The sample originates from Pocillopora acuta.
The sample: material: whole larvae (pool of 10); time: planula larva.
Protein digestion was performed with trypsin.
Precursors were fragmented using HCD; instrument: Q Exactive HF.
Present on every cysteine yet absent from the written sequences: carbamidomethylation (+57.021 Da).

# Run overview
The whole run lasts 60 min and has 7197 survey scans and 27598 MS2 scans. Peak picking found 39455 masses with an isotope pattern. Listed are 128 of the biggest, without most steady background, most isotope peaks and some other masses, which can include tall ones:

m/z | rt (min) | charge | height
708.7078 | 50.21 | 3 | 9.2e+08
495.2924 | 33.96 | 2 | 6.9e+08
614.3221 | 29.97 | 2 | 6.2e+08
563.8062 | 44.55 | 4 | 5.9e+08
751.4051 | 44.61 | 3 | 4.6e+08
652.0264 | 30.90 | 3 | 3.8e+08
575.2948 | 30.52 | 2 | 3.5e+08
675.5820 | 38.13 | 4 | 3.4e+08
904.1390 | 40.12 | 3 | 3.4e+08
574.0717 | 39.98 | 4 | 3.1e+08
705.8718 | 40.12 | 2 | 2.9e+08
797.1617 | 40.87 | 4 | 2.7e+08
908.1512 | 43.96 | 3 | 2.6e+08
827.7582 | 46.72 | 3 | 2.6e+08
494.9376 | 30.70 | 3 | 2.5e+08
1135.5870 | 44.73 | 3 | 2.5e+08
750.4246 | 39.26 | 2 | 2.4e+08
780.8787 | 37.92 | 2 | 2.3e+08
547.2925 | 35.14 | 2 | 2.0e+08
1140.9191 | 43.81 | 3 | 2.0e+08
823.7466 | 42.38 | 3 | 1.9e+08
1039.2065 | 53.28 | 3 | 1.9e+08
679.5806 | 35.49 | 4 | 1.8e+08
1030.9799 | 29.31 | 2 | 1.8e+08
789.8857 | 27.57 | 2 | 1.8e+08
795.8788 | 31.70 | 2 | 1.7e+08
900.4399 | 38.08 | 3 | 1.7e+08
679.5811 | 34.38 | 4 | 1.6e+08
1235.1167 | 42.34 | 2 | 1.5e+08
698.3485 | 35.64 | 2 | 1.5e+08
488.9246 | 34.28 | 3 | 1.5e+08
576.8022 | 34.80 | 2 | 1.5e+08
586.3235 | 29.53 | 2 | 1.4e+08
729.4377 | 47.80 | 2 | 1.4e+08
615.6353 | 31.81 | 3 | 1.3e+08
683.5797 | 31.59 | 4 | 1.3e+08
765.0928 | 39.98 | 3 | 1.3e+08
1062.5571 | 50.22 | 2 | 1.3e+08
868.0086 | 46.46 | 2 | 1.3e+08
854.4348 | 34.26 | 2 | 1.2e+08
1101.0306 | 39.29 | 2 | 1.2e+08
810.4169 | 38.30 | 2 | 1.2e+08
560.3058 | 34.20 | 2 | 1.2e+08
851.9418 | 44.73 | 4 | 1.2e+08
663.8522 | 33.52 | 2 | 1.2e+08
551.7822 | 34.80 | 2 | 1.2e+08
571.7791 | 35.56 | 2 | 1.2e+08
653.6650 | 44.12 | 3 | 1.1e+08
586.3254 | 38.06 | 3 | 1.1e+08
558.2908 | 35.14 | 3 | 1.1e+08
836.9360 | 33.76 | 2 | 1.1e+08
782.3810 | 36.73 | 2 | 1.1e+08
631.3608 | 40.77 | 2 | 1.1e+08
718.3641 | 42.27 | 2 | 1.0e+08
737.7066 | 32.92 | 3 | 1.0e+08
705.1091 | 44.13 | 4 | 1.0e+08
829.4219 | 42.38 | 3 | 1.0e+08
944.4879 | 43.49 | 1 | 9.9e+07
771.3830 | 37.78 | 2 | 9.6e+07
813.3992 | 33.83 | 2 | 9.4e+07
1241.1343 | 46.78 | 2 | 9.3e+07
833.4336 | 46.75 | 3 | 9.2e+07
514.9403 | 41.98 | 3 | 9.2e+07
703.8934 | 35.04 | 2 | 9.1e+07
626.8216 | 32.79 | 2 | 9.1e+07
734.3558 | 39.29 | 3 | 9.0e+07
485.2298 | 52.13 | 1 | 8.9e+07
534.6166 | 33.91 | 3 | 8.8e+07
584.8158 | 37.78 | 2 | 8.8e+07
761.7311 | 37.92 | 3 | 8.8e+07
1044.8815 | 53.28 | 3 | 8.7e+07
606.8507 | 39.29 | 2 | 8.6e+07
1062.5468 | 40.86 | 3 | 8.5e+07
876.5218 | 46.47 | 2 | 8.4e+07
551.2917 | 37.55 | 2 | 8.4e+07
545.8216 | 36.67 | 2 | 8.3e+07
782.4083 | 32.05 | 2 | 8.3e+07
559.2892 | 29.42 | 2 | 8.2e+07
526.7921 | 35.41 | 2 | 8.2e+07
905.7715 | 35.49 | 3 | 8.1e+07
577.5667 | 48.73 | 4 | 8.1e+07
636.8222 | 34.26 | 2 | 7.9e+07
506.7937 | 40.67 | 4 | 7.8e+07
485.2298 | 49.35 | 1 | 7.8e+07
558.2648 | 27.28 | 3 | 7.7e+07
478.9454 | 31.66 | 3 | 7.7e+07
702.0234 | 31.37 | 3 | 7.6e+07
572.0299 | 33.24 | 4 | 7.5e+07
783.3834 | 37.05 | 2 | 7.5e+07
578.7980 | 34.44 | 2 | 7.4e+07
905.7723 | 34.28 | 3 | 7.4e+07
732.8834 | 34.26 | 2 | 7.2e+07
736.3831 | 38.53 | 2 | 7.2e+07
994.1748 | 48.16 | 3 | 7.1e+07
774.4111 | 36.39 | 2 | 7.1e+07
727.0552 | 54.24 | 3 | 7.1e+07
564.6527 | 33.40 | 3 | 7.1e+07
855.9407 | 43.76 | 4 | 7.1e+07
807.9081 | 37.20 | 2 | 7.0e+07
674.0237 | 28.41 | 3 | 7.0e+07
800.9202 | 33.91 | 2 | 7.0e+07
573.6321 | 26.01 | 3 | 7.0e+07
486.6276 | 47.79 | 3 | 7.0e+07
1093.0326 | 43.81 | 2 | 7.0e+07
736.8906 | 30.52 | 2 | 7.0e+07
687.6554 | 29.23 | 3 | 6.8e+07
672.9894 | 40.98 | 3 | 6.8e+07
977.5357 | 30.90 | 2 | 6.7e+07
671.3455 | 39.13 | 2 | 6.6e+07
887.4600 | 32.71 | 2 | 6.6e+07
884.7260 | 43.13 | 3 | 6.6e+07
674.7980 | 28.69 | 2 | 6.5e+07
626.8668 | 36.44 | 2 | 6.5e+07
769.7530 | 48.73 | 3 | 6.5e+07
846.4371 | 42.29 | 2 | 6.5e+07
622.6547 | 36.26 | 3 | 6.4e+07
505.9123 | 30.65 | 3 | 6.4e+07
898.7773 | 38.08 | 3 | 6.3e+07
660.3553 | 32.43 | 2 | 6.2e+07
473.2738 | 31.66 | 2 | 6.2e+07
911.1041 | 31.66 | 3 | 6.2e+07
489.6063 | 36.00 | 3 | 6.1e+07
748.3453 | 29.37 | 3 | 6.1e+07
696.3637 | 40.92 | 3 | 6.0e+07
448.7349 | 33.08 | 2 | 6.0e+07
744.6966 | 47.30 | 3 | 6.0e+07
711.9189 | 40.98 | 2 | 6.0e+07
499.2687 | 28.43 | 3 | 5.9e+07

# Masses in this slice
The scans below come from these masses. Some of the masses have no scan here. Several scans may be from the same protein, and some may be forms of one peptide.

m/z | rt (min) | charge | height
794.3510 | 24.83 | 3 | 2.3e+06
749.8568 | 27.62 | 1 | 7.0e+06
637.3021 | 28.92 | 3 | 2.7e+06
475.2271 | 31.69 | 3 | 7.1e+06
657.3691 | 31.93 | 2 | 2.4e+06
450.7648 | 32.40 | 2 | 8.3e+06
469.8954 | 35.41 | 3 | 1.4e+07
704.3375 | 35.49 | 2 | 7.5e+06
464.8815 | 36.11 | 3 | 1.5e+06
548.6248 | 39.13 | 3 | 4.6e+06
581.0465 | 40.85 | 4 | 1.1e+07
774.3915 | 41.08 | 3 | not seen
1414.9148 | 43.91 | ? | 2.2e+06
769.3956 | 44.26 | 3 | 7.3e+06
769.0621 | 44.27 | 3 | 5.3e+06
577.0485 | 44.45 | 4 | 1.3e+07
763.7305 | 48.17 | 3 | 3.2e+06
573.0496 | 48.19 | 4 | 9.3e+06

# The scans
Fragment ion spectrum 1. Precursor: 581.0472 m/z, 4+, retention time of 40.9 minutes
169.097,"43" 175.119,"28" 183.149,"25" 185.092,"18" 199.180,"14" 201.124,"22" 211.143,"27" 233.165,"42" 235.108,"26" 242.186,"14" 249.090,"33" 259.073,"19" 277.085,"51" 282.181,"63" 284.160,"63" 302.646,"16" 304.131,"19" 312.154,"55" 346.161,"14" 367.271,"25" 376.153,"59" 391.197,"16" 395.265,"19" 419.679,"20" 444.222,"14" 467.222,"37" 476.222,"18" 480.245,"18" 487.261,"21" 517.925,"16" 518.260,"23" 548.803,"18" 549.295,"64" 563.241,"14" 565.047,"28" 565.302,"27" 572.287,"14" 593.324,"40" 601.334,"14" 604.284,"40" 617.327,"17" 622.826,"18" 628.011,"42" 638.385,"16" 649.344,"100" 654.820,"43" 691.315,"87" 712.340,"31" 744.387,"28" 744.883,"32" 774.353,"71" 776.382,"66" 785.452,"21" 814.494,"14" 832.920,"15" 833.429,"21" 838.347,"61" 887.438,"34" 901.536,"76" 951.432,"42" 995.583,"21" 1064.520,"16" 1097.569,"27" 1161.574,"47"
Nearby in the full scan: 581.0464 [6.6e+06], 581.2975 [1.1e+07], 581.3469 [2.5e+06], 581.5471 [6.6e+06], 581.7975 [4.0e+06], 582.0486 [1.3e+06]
Peak assignments: y1 175.119, y3 467.222, y4 604.284, y4++ 302.646, y5 691.315, y5++ 346.161, y6 838.347, y6++ 419.679, y7 951.432, y7++ 476.222, y8 1064.520, y9 1161.574, y10++ 654.820, y11++ 712.340, y12++ 776.382, y12+++ 517.925, y13++ 832.920, y16+++ 649.344, y16++++ 487.261, b2 277.085, b3 376.153, y6-CH4SO 774.353, y7-CH4SO 887.438, y7-CH4SO++ 444.222, y9-CH4SO 1097.569, y10-CH4SO++ 622.826, y12-CH4SO++ 744.387, b2-H2O 259.073, b3-CH4SO 312.154, b5-CH4SO 480.245, b10-NH3++ 572.287, a2 249.090, precursor-CH4SO++++ 565.047, internal-PA 169.097, internal-PL-CO 183.149, internal-PL 211.143, internal-IK 242.186, internal-PAL 282.181, internal-KDF 391.197, internal-PALI 395.265, internal-PALIKD 638.385, y12+++ isotope 518.260, precursor-CH4SO++++ isotope 565.302, y12-CH4SO++ isotope 744.883
Likeliest peptide: M[Oxidation]EVPALIKDFPLLM[Oxidation]SHYER
Assignment confidence: 99%
Protein: Glutathione S-transferase (PMEA_00020781, A0AAU9XD03, Pocillopora meandrina)

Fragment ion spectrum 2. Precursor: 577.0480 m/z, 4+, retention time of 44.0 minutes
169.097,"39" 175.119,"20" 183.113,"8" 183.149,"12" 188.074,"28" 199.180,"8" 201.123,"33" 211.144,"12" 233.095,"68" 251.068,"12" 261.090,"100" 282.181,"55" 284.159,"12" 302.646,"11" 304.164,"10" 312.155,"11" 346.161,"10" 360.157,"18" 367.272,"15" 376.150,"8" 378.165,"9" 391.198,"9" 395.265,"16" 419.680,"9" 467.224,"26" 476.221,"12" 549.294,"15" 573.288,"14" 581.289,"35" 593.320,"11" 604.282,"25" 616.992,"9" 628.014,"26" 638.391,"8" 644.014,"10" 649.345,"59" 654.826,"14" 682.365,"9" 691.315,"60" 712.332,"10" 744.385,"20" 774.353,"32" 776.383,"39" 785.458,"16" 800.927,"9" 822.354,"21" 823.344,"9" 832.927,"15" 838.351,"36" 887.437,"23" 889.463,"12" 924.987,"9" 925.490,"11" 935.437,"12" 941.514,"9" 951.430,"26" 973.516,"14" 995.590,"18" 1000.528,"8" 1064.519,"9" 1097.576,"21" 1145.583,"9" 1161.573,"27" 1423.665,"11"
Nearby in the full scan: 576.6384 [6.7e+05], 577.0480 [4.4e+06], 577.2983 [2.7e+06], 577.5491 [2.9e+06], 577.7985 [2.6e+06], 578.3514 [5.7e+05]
Relative to scan 1, the neutral mass is about 16.00 Da lighter. The peaks in common include scan 1's y7++, y8, y9, y10++, y11++, y12++, y13++ and y16+++. Moved by the same mass: that scan's b2 to 261.090, b3 to 360.157.
Peak assignments: y1 175.119, y2 304.164, y3 467.224, y4 604.282, y4++ 302.646, y5 691.315, y5++ 346.161, y6 838.351, y6++ 419.680, y7 951.430, y7++ 476.221, y8 1064.519, y9 1161.573, y9++ 581.289, y10++ 654.826, y11 1423.665, y11++ 712.332, y12++ 776.383, y13++ 832.927, y14++ 889.463, y14+++ 593.320, y15++ 924.987, y15+++ 616.992, y16++ 973.516, y16+++ 649.345, y17+++ 682.365, b2 261.090, b3 360.157, y6-CH4SO 774.353, y7-CH4SO 887.437, y9-CH4SO 1097.576, y9-CH4SO++ 549.294, y12-CH4SO++ 744.385, y13-CH4SO++ 800.927, y16-CH4SO++ 941.514, a2 233.095, internal-PA 169.097, internal-PL-CO 183.149, internal-PL 211.144, internal-PAL 282.181, internal-KDF 391.198, internal-PALI 395.265, internal-PALIKD 638.391, y15++ isotope 925.490
Likeliest peptide: MEVPALIKDFPLLM[Oxidation]SHYER
Assignment confidence: 99%
Protein: Glutathione S-transferase (PMEA_00020781, A0AAU9XD03, Pocillopora meandrina)

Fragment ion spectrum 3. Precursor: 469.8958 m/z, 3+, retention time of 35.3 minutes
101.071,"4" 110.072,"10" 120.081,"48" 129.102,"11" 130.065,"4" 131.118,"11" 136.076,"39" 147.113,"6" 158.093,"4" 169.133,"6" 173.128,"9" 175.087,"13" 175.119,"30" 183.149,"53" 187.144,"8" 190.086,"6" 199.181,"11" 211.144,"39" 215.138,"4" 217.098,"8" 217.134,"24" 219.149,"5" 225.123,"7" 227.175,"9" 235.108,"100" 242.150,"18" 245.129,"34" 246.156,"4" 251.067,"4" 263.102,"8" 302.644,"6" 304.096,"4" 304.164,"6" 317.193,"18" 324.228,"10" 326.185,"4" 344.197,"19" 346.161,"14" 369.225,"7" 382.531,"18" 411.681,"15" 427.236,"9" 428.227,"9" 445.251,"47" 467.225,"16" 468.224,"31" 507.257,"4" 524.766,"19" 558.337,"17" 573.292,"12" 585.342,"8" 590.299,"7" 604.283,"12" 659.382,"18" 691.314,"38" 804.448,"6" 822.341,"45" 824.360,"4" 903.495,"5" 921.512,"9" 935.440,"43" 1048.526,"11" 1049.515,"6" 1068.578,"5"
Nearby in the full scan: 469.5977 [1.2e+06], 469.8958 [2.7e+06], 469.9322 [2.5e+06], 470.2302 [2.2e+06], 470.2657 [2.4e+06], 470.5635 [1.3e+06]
Compared with scan 2, the neutral mass is about 897.50 Da lighter. Recurring here: that scan's y1, y2, y3, y4, y4++, y5 and y5++. Shifted by that mass, divided by the ion's charge: scan 2's y16++ to 524.766 (y8++ here).
Peak assignments: y1 175.119, y2 304.164, y3 467.225, y4 604.283, y4++ 302.644, y5 691.314, y5++ 346.161, y6++ 411.681, y7 935.440, y7++ 468.224, y8 1048.526, y8++ 524.766, y9++ 573.292, y9+++ 382.531, b2 263.102, y1-NH3 158.093, a2 235.108, internal-PL-CO 183.149, internal-LL-CO 199.181, internal-PL 211.144, internal-FP-CO 217.134, internal-LL 227.175, internal-FP 245.129, internal-PLL 324.228, Imm-H 110.072, Imm-F 120.081, Imm-Y 136.076
Likeliest peptide: DFPLLMSHYER
Assignment confidence: 99%
Protein: Glutathione S-transferase (PMEA_00020781, A0AAU9XD03, Pocillopora meandrina)
Further peaks fit a co-eluting peptide: IQPFVYTIQAAR (3+, m/z 469.60): b2 242.150, y2 246.156, y3 317.193, y4 445.251, y5 558.337, b5 585.342, y6 659.382, y8 921.512, y9 1068.578

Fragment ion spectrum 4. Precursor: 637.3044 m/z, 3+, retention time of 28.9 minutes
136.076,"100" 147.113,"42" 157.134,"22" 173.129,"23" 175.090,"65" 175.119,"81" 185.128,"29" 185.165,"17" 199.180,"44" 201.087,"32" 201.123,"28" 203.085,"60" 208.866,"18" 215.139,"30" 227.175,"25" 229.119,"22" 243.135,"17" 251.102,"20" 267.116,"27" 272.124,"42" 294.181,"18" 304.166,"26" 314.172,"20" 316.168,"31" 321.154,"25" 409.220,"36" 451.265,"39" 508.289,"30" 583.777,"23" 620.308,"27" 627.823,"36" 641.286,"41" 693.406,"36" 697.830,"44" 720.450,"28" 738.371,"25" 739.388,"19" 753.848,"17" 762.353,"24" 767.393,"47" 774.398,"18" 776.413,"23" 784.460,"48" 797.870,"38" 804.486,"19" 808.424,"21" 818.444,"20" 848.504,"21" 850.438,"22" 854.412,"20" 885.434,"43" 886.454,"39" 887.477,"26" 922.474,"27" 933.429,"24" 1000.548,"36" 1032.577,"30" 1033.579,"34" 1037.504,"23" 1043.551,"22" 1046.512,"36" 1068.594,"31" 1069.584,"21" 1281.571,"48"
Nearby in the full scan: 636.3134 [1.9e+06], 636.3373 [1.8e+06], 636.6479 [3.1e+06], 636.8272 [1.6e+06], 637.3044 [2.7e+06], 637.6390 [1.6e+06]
Peak assignments: y1 175.119, y3 409.220, y4 508.289, y6 693.406, y7 808.424, y8 922.474, y9 1037.504, y10++ 583.777, y11 1281.571, y11++ 641.286, y12++ 697.830, y13++ 762.353, y14++ 797.870, y15++ 854.412, b2 203.085, b3 316.168, a2 175.090, internal-IAE 314.172
Likeliest peptide: AMIAEIDEDNDGKVSFR
Assignment confidence: 99%
Protein: EF-hand domain-containing protein (pdam_00014597, A0A3M6UHQ7, Pocillopora damicornis)

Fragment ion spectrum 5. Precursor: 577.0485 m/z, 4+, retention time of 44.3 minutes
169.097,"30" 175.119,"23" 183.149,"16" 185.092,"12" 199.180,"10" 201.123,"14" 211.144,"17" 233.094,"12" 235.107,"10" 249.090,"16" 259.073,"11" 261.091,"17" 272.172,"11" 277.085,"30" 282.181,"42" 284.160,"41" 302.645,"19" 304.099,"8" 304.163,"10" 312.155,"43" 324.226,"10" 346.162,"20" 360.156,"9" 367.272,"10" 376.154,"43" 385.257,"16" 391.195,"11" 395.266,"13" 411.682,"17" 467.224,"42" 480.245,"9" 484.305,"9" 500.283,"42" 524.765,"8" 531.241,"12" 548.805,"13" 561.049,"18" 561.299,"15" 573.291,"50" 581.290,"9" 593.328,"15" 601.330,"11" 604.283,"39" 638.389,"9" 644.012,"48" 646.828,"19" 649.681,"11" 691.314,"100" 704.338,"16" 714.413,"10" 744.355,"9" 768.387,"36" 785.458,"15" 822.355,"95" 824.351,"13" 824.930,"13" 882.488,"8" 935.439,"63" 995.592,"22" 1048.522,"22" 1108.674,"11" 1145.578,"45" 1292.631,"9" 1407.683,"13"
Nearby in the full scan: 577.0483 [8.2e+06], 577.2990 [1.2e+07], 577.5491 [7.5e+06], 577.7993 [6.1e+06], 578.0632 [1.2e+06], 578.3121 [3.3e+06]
Same precursor as scan 2 and at about the same time. A modification may sit on another residue here, which would move the fragments between the two sites. The peaks in common include that scan's y1, y2, y3, y4, y4++, y5 and y5++.
Peak assignments: y1 175.119, y2 304.163, y3 467.224, y4 604.283, y4++ 302.645, y5 691.314, y5++ 346.162, y6 822.355, y6++ 411.682, y7 935.439, y8 1048.522, y8++ 524.765, y9 1145.578, y9++ 573.291, y10++ 646.828, y11 1407.683, y11++ 704.338, y12++ 768.387, y13++ 824.930, y16+++ 644.012, b2 277.085, b3 376.154, b2-H2O 259.073, b3-CH4SO 312.155, b5-CH4SO 480.245, b6-CH4SO 593.328, a2 249.090, precursor-CH4SO++++ 561.049, internal-PA 169.097, internal-PL-CO 183.149, internal-PL 211.144, internal-PAL 282.181, internal-PLL 324.226, internal-DFP 360.156, internal-KDF 391.195, internal-PALI 395.266, internal-PALIKD 638.389, precursor-CH4SO++++ isotope 561.299
Likeliest peptide: M[Oxidation]EVPALIKDFPLLMSHYER
Assignment confidence: 99%
Protein: Glutathione S-transferase (PMEA_00020781, A0AAU9XD03, Pocillopora meandrina)

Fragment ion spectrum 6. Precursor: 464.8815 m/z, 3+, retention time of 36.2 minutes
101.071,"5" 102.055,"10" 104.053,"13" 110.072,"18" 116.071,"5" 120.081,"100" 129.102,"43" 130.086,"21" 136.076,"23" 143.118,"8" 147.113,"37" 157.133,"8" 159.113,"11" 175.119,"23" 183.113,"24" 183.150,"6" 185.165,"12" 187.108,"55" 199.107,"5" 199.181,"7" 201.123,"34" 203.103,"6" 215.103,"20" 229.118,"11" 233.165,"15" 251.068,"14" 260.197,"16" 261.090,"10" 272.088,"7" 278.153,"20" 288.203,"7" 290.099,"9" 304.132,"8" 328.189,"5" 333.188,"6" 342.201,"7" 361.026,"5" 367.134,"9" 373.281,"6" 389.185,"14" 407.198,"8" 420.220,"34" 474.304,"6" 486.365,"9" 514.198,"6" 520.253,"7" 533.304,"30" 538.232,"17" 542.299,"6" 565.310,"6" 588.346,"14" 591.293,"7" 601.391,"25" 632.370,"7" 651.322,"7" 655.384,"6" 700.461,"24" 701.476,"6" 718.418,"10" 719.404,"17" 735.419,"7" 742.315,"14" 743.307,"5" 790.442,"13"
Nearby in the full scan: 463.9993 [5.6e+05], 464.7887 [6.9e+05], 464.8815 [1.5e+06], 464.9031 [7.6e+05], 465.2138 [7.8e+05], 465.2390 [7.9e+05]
Peak assignments: y1 147.113, y2 278.153, y3 407.198, y4 538.232, y5 651.322, b3 367.134, b4 514.198, b6 742.315, y1-H2O 129.102, y1-NH3 130.086, y3-H2O 389.185, internal-LDL 342.201, Imm-E 102.055, Imm-M 104.053, Imm-H 110.072, Imm-F 120.081
Likeliest peptide: NDHFLDLMEMK
Assignment confidence: 99%
Protein: EF-hand domain-containing protein (pdam_00014597, A0A3M6UHQ7, Pocillopora damicornis)
Further peaks fit a co-eluting peptide: DVSSDVASVLSASR (3+, m/z 464.90): y1 175.119, b2 215.103, y3 333.188, y4 420.220, y5 533.304, y6 632.370, y7 719.404, y8 790.442

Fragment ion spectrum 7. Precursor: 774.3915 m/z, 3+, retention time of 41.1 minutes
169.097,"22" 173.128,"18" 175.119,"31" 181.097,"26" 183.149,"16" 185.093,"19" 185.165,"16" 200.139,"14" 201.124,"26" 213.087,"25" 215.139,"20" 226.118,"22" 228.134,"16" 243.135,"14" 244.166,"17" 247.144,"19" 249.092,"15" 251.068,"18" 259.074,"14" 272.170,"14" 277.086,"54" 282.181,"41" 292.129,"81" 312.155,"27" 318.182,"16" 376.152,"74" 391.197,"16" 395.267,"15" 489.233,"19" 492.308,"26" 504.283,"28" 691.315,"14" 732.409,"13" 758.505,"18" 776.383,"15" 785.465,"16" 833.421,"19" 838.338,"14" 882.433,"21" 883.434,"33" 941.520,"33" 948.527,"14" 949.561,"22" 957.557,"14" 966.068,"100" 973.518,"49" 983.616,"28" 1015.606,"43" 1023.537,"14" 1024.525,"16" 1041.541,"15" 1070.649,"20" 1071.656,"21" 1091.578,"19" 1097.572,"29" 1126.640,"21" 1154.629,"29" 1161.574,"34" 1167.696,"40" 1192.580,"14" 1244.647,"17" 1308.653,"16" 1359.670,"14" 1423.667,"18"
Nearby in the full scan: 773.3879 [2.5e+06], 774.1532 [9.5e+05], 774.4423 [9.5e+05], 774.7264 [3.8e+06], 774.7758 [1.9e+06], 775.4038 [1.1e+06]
The same neutral mass as scan 1, in a different charge state and at about the same time. Shared peaks include scan 1's b2, b3, y1, y5, y6, y9 and y12++.
Peak assignments: y1 175.119, y5 691.315, y6 838.338, y9 1161.574, y10 1308.653, y11 1423.667, y12++ 776.383, y16++ 973.518, b2 277.086, b3 376.152, y9-CH4SO 1097.572, y10-CH4SO 1244.647, y11-CH4SO 1359.670, y16-CH4SO++ 941.520, b2-CH4SO 213.087, b2-H2O 259.074, b3-CH4SO 312.155, a2 249.092, internal-PAL 282.181, internal-PALI 395.267, internal-IKDF 504.283
Likeliest peptide: M[Oxidation]EVPALIKDFPLLM[Oxidation]SHYER
Assignment confidence: 99%
Protein: Glutathione S-transferase (PMEA_00020781, A0AAU9XD03, Pocillopora meandrina)
Further peaks fit a co-eluting peptide: YQVPQRPATLPSPQFLILPR (3+, m/z 774.44): y2 272.170, b2 292.129, b3 391.197, b9 1041.541, b10 1154.629, y10 1167.696

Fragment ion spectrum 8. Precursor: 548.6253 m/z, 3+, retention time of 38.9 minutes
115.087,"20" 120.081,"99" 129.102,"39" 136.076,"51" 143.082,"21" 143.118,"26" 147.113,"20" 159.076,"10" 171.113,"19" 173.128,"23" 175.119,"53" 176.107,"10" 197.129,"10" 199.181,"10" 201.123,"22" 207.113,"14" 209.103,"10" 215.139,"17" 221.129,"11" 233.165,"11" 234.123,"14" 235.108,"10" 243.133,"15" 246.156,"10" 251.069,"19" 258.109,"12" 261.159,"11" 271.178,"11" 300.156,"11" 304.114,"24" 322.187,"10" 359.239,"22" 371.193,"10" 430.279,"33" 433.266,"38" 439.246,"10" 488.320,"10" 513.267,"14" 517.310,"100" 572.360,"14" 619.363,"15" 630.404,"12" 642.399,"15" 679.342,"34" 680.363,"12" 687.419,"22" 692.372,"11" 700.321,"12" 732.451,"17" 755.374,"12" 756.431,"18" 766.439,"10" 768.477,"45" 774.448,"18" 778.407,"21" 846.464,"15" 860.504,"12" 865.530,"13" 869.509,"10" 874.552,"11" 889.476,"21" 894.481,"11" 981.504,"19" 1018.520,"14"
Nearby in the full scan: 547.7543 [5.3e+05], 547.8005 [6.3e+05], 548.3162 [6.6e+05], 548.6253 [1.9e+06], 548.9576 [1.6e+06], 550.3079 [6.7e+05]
Peak assignments: y1 175.119, y2 246.156, y3 359.239, y4 430.279, y5 517.310, y7 687.419, y8 774.448, y9 889.476, y10 1018.520, b2 143.082, b6 513.267, y8-H2O 756.431, y16-NH3++ 778.407, a2 115.087, internal-AGE 258.109, internal-GEL 300.156, internal-AGEL 371.193
Likeliest peptide: AAAGELLEDSGLSALAR
Assignment confidence: 99%
Protein: EF-hand domain-containing protein (pdam_00014597, A0A3M6UHQ7, Pocillopora damicornis)

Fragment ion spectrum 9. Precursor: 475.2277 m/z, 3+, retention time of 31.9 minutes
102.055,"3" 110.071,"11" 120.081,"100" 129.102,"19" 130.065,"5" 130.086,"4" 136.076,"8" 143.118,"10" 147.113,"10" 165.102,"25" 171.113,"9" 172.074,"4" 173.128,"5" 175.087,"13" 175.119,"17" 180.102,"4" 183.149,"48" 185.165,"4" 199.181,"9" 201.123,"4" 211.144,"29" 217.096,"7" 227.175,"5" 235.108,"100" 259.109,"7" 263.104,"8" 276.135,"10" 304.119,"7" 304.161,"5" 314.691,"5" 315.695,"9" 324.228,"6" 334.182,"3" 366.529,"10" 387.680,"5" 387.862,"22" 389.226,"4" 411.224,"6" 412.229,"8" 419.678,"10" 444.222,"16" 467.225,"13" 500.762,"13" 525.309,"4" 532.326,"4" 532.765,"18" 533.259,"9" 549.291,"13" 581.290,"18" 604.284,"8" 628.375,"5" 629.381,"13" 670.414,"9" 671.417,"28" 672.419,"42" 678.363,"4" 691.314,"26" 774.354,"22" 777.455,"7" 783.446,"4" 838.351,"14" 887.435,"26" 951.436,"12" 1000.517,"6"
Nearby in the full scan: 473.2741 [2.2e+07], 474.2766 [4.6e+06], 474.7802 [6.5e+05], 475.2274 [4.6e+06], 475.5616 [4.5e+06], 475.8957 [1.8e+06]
Against scan 3, this peptide measures about 16.00 Da heavier. The peaks in common include scan 3's b2, y1, y2, y3, y4 and y5. Moved by the same mass, divided by the ion's charge: scan 3's y6++ to 419.678, y7 to 951.436, y8++ to 532.765, y9++ to 581.290, y9+++ to 387.862.
Peak assignments: y1 175.119, y2 304.161, y3 467.225, y4 604.284, y5 691.314, y6 838.351, y6++ 419.678, y7 951.436, y8++ 532.765, y9++ 581.290, y9+++ 387.862, b2 263.104, y6-CH4SO 774.354, y6-CH4SO++ 387.680, y7-CH4SO 887.435, y8-CH4SO 1000.517, y8-CH4SO++ 500.762, y9-CH4SO++ 549.291, a2 235.108, internal-PL-CO 183.149, internal-LL-CO 199.181, internal-PL 211.144, internal-LL 227.175, internal-PLL 324.228, Imm-E 102.055, Imm-H 110.071, Imm-F 120.081, Imm-Y 136.076
Likeliest peptide: DFPLLM[Oxidation]SHYER
Assignment confidence: 99%
Protein: Glutathione S-transferase (PMEA_00020781, A0AAU9XD03, Pocillopora meandrina)

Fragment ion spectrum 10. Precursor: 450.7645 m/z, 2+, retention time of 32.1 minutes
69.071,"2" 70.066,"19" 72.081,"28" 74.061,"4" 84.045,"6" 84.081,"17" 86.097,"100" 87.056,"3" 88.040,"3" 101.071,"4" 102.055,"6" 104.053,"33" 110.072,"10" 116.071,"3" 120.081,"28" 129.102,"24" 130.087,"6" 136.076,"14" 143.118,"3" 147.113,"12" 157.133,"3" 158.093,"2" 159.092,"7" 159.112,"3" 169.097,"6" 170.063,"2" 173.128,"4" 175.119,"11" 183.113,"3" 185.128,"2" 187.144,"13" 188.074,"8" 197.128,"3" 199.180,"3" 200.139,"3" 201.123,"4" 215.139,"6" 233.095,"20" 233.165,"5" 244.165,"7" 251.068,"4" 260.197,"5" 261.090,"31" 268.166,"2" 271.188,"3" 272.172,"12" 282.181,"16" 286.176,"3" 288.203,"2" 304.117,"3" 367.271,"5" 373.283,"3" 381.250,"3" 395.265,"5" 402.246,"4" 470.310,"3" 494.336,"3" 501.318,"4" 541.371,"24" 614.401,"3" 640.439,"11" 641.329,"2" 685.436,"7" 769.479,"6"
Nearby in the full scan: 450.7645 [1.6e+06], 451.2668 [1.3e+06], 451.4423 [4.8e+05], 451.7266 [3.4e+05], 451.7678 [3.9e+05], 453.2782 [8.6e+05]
Peak assignments: y1 147.113, y2 260.197, y3 373.283, y5 541.371, y5++ 271.188, y6 640.439, y7 769.479, b2 261.090, b6 641.329, y1-H2O 129.102, y1-NH3 130.087, a2 233.095, internal-AL-CO 157.133, internal-PA 169.097, internal-AL 185.128, internal-VP 197.128, internal-VPA 268.166, internal-PAL 282.181, internal-VPAL 381.250, internal-PALI 395.265, Imm-P 70.066, Imm-V 72.081, Imm-E-H2O 84.045, Imm-K-NH3 84.081, Imm-L/I 86.097, Imm-E 102.055, Imm-M 104.053
Likeliest peptide: MEVPALIK
Assignment confidence: 99%
Protein: Glutathione S-transferase (PMEA_00020781, A0AAU9XD03, Pocillopora meandrina)

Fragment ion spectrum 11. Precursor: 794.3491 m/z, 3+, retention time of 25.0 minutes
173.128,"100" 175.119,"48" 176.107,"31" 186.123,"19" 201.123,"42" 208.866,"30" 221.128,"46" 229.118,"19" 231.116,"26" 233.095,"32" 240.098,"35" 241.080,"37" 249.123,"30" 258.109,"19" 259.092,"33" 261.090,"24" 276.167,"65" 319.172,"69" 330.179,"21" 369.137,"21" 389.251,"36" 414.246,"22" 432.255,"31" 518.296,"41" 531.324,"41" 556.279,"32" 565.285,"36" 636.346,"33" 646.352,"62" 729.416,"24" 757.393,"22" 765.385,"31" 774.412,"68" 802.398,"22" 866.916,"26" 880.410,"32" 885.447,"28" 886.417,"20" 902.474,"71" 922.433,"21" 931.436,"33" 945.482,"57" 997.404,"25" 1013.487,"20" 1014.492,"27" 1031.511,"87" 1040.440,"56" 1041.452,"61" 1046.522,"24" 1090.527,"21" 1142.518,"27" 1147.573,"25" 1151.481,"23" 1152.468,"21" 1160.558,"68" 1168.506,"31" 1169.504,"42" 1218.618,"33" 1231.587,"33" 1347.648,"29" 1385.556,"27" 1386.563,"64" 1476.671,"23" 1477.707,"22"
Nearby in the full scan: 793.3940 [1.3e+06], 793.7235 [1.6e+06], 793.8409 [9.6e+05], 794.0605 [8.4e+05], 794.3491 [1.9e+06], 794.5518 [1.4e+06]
Peak assignments: b2 249.123, b2-H2O 231.116, b3-H2O 330.179, a2 221.128
Likeliest peptide: FTVEYDTPTGKPTHSIDNEDD
Assignment confidence: 55%
Protein: PPM-type phosphatase domain-containing protein (pdam_00020344, A0A3M6UCP6, Pocillopora damicornis), if the peptide is right

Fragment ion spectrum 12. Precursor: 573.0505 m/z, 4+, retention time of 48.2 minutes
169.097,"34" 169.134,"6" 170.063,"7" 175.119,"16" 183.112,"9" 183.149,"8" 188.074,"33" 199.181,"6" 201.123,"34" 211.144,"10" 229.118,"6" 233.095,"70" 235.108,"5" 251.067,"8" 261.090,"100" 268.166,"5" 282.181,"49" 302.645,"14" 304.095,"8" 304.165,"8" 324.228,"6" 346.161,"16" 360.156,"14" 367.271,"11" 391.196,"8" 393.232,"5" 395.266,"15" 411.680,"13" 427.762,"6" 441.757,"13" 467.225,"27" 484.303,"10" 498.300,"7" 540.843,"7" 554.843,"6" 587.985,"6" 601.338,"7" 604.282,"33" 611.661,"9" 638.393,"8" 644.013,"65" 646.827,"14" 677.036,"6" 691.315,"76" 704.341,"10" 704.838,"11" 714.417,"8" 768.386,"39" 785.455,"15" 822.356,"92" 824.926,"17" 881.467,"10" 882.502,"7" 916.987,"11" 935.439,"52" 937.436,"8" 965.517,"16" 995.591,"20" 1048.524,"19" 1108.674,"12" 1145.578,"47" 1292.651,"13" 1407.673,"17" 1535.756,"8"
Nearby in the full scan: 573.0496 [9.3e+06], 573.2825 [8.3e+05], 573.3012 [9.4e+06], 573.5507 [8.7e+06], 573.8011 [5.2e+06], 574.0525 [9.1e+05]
Compared with scan 2, the neutral mass is about 15.99 Da lighter. Recurring here: that scan's b3, y1, y2, y3, y4, y4++, y5 and y5++. Moved by the same mass, divided by the ion's charge: that scan's y6 to 822.356, y6++ to 411.680, y7 to 935.439, y8 to 1048.524, y9 to 1145.578.
Peak assignments: y1 175.119, y2 304.165, y3 467.225, y4 604.282, y4++ 302.645, y5 691.315, y5++ 346.161, y6 822.356, y6++ 411.680, y7 935.439, y8 1048.524, y9 1145.578, y10 1292.651, y10++ 646.827, y11 1407.673, y11++ 704.341, y12 1535.756, y12++ 768.386, y13++ 824.926, y14++ 881.467, y14+++ 587.985, y15++ 916.987, y15+++ 611.661, y16++ 965.517, y16+++ 644.013, y17+++ 677.036, b2 261.090, b3 360.156, b8 882.502, b8++ 441.757, a2 233.095, internal-PA 169.097, internal-PL-CO 183.149, internal-EV-CO 201.123, internal-PL 211.144, internal-EV 229.118, internal-VPA 268.166, internal-PAL 282.181, internal-PLL 324.228, internal-KDF 391.196, internal-PALI 395.266, y11++ isotope 704.838
Likeliest peptide: MEVPALIKDFPLLMSHYER
Assignment confidence: 99%
Protein: Glutathione S-transferase (PMEA_00020781, A0AAU9XD03, Pocillopora meandrina)

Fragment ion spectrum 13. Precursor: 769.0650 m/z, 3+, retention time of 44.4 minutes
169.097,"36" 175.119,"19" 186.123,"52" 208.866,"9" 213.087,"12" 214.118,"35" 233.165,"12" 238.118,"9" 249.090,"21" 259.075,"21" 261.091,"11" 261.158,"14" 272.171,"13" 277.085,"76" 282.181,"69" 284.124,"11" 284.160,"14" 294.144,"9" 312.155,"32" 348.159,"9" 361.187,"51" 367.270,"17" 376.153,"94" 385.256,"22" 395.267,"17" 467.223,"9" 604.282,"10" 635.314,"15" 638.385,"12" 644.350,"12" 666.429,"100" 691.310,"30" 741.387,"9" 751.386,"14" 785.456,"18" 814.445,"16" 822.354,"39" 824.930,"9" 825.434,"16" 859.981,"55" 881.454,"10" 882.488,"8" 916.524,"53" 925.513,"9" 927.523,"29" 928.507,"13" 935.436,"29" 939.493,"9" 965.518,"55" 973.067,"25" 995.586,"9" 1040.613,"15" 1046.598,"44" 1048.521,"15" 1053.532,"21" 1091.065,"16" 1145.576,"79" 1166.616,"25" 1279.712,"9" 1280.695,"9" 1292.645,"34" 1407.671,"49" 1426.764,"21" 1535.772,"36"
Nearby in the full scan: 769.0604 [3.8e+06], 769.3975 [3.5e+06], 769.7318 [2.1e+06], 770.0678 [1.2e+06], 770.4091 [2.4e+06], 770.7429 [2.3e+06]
Same neutral mass as scan 5, in a different charge state and at about the same time. The peaks in common include scan 5's y4, y5, y6, y7, y8, y9, y11 and y13++.
Peak assignments: y1 175.119, y3 467.223, y4 604.282, y5 691.310, y6 822.354, y7 935.436, y8 1048.521, y9 1145.576, y10 1292.645, y11 1407.671, y12 1535.772, y13++ 824.930, y16++ 965.518, b2 277.085, b3 376.153, b2-CH4SO 213.087, b2-H2O 259.075, b3-CH4SO 312.155, a2 249.090, a3 348.159, internal-PAL 282.181, internal-PALI 395.267, internal-PALIKD 638.385, y13++ isotope 825.434
Likeliest peptide: M[Oxidation]EVPALIKDFPLLMSHYER
Assignment confidence: 99%
Protein: Glutathione S-transferase (PMEA_00020781, A0AAU9XD03, Pocillopora meandrina)

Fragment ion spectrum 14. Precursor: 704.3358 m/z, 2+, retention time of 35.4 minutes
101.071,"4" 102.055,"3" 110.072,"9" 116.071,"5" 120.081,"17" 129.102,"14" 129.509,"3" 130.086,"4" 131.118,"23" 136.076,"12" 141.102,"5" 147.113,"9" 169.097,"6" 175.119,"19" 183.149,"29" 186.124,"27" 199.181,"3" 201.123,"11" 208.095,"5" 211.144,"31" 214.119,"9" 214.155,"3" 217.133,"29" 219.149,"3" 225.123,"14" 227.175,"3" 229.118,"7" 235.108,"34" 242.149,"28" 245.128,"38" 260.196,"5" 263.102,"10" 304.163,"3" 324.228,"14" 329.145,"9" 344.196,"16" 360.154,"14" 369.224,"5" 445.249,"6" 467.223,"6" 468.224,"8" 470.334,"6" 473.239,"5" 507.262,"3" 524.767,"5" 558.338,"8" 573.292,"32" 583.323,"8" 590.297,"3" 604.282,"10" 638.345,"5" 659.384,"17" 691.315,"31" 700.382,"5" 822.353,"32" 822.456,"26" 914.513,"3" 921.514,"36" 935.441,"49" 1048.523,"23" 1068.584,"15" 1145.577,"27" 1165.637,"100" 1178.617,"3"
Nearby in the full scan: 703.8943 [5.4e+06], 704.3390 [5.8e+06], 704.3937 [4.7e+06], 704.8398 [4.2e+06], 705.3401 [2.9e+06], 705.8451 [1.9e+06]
Same neutral mass as scan 3, in a different charge state and at about the same time. The peaks in common include that scan's y3, y4, y5, y7, y7++, y8, y8++ and y9++.
Peak assignments: y1 175.119, y2 304.163, y3 467.223, y4 604.282, y5 691.315, y6 822.353, y7 935.441, y7++ 468.224, y8 1048.523, y8++ 524.767, y9 1145.577, y9++ 573.292, b2 263.102, b3 360.154, b4 473.239, a2 235.108, internal-PLL 324.228, Imm-E 102.055, Imm-H 110.072, Imm-F 120.081, Imm-Y 136.076
Likeliest peptide: DFPLLMSHYER
Assignment confidence: 90%
Protein: Glutathione S-transferase (PMEA_00020781, A0AAU9XD03, Pocillopora meandrina)
Further peaks fit a co-eluting peptide: IQPFVYTIQAAR (2+, m/z 703.89): b2 242.149, y4 445.249, y5 558.338, y6 659.384, y8 921.514, y9 1068.584, y10 1165.637

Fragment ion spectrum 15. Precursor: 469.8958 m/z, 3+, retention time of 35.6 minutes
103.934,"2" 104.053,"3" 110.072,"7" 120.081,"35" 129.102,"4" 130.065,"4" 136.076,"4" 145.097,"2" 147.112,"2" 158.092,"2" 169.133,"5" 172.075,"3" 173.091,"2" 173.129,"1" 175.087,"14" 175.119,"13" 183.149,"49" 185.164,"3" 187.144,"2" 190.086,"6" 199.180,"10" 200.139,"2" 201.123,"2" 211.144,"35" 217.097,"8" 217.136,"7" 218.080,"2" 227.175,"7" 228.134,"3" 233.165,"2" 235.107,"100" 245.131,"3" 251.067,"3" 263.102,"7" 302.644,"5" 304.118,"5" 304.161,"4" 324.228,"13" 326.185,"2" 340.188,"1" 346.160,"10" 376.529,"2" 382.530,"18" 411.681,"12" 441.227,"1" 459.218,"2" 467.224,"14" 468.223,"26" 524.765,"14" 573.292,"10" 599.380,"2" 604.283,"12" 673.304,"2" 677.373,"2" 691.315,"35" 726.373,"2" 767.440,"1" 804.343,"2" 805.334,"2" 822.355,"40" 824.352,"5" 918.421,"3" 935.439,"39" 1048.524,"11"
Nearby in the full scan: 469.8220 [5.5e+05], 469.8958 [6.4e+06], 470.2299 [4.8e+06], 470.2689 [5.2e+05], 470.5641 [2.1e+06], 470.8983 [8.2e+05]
Same precursor as scan 3 and at about the same time. Recurring here: that scan's y5++, y6++, y7, y7++, y8, y8++, y9++ and y9+++.
Peak assignments: y1 175.119, y2 304.161, y3 467.224, y4 604.283, y4++ 302.644, y5 691.315, y5++ 346.160, y6 822.355, y6++ 411.681, y7 935.439, y7++ 468.223, y8 1048.524, y8++ 524.765, y9++ 573.292, y9+++ 382.530, b2 263.102, y1-NH3 158.092, y5-H2O 673.304, y6-H2O 804.343, y6-NH3 805.334, y7-NH3 918.421, y7-H2O++ 459.218, a2 235.107, internal-PL-CO 183.149, internal-LL-CO 199.180, internal-PL 211.144, internal-LM-CO 217.136, internal-LL 227.175, internal-LM 245.131, internal-PLL 324.228, Imm-M 104.053, Imm-H 110.072, Imm-F 120.081, Imm-Y 136.076
Likeliest peptide: DFPLLMSHYER
Assignment confidence: 99%
Protein: Glutathione S-transferase (PMEA_00020781, A0AAU9XD03, Pocillopora meandrina)

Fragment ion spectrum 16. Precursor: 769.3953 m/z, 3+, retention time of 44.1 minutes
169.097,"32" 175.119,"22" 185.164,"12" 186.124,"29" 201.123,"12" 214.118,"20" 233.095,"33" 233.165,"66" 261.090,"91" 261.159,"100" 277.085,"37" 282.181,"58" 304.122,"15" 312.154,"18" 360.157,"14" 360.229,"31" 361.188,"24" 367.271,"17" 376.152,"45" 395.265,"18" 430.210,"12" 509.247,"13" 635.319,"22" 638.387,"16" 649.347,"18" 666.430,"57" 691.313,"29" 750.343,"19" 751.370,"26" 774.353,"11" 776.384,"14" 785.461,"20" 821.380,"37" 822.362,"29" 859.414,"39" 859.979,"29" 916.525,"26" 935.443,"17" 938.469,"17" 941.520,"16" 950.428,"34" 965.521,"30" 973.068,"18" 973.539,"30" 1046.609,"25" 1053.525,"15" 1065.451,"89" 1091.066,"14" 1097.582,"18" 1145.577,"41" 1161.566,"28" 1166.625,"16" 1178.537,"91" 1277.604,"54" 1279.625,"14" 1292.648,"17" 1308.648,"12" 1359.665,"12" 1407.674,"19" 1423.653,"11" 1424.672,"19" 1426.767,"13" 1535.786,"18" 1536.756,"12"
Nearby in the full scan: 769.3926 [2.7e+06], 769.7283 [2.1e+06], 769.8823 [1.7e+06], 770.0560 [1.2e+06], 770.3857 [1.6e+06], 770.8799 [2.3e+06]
Peak assignments: y1 175.119, y5 691.313, y6 822.362, y7 935.443, y9 1145.577, y10 1292.648, y11 1407.674, y12 1535.786, y16++ 965.521, b2 277.085, b3 376.152, b3-CH4SO 312.154
Likeliest peptide: M[Oxidation]EVPALIKDFPLLMSHYER picked at isotope +1
Assignment confidence: 95%
Protein: Glutathione S-transferase (PMEA_00020781, A0AAU9XD03, Pocillopora meandrina)

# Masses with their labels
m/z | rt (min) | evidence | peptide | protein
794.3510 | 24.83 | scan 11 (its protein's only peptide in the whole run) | FTVEYDTPTGKPTHSIDNEDD (uncertain) | PPM-type phosphatase domain-containing protein (A0A3M6UCP6), if the peptide is right (rests on one peptide)
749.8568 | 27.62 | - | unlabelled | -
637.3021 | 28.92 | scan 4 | AMIAEIDEDNDGKVSFR | EF-hand domain-containing protein (A0A3M6UHQ7)
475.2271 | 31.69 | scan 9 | DFPLLM[Oxidation]SHYER | Glutathione S-transferase (A0AAU9XD03)
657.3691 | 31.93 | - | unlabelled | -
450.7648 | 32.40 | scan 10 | MEVPALIK | Glutathione S-transferase (A0AAU9XD03)
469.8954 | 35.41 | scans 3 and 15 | DFPLLMSHYER | Glutathione S-transferase (A0AAU9XD03)
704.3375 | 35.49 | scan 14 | DFPLLMSHYER | Glutathione S-transferase (A0AAU9XD03)
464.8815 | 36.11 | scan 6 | NDHFLDLMEMK | EF-hand domain-containing protein (A0A3M6UHQ7)
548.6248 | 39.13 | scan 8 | AAAGELLEDSGLSALAR | EF-hand domain-containing protein (A0A3M6UHQ7)
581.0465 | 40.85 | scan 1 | M[Oxidation]EVPALIKDFPLLM[Oxidation]SHYER | Glutathione S-transferase (A0AAU9XD03)
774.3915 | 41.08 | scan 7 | M[Oxidation]EVPALIKDFPLLM[Oxidation]SHYER | Glutathione S-transferase (A0AAU9XD03)
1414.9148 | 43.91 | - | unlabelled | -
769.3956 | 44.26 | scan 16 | M[Oxidation]EVPALIKDFPLLMSHYER picked at isotope +1 | Glutathione S-transferase (A0AAU9XD03)
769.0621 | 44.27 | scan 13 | M[Oxidation]EVPALIKDFPLLMSHYER | Glutathione S-transferase (A0AAU9XD03)
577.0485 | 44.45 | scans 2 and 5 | MEVPALIKDFPLLM[Oxidation]SHYER | Glutathione S-transferase (A0AAU9XD03)
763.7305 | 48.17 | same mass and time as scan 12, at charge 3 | MEVPALIKDFPLLMSHYER | Glutathione S-transferase (A0AAU9XD03)
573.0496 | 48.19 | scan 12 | MEVPALIKDFPLLMSHYER | Glutathione S-transferase (A0AAU9XD03)

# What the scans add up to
- Scans 1, 2, 3, 5, 7, 9, 10, 12, 13, 14, 15 and 16: 3 peptides of Glutathione S-transferase (PMEA_00020781, A0AAU9XD03, Pocillopora meandrina). These scans cover residues 173-191 of its 210 residues.
- Scans 4, 6 and 8: 3 peptides of EF-hand domain-containing protein (pdam_00014597, A0A3M6UHQ7, Pocillopora damicornis). These scans cover residues 59-69, 86-102 and 111-127 of its 193 residues.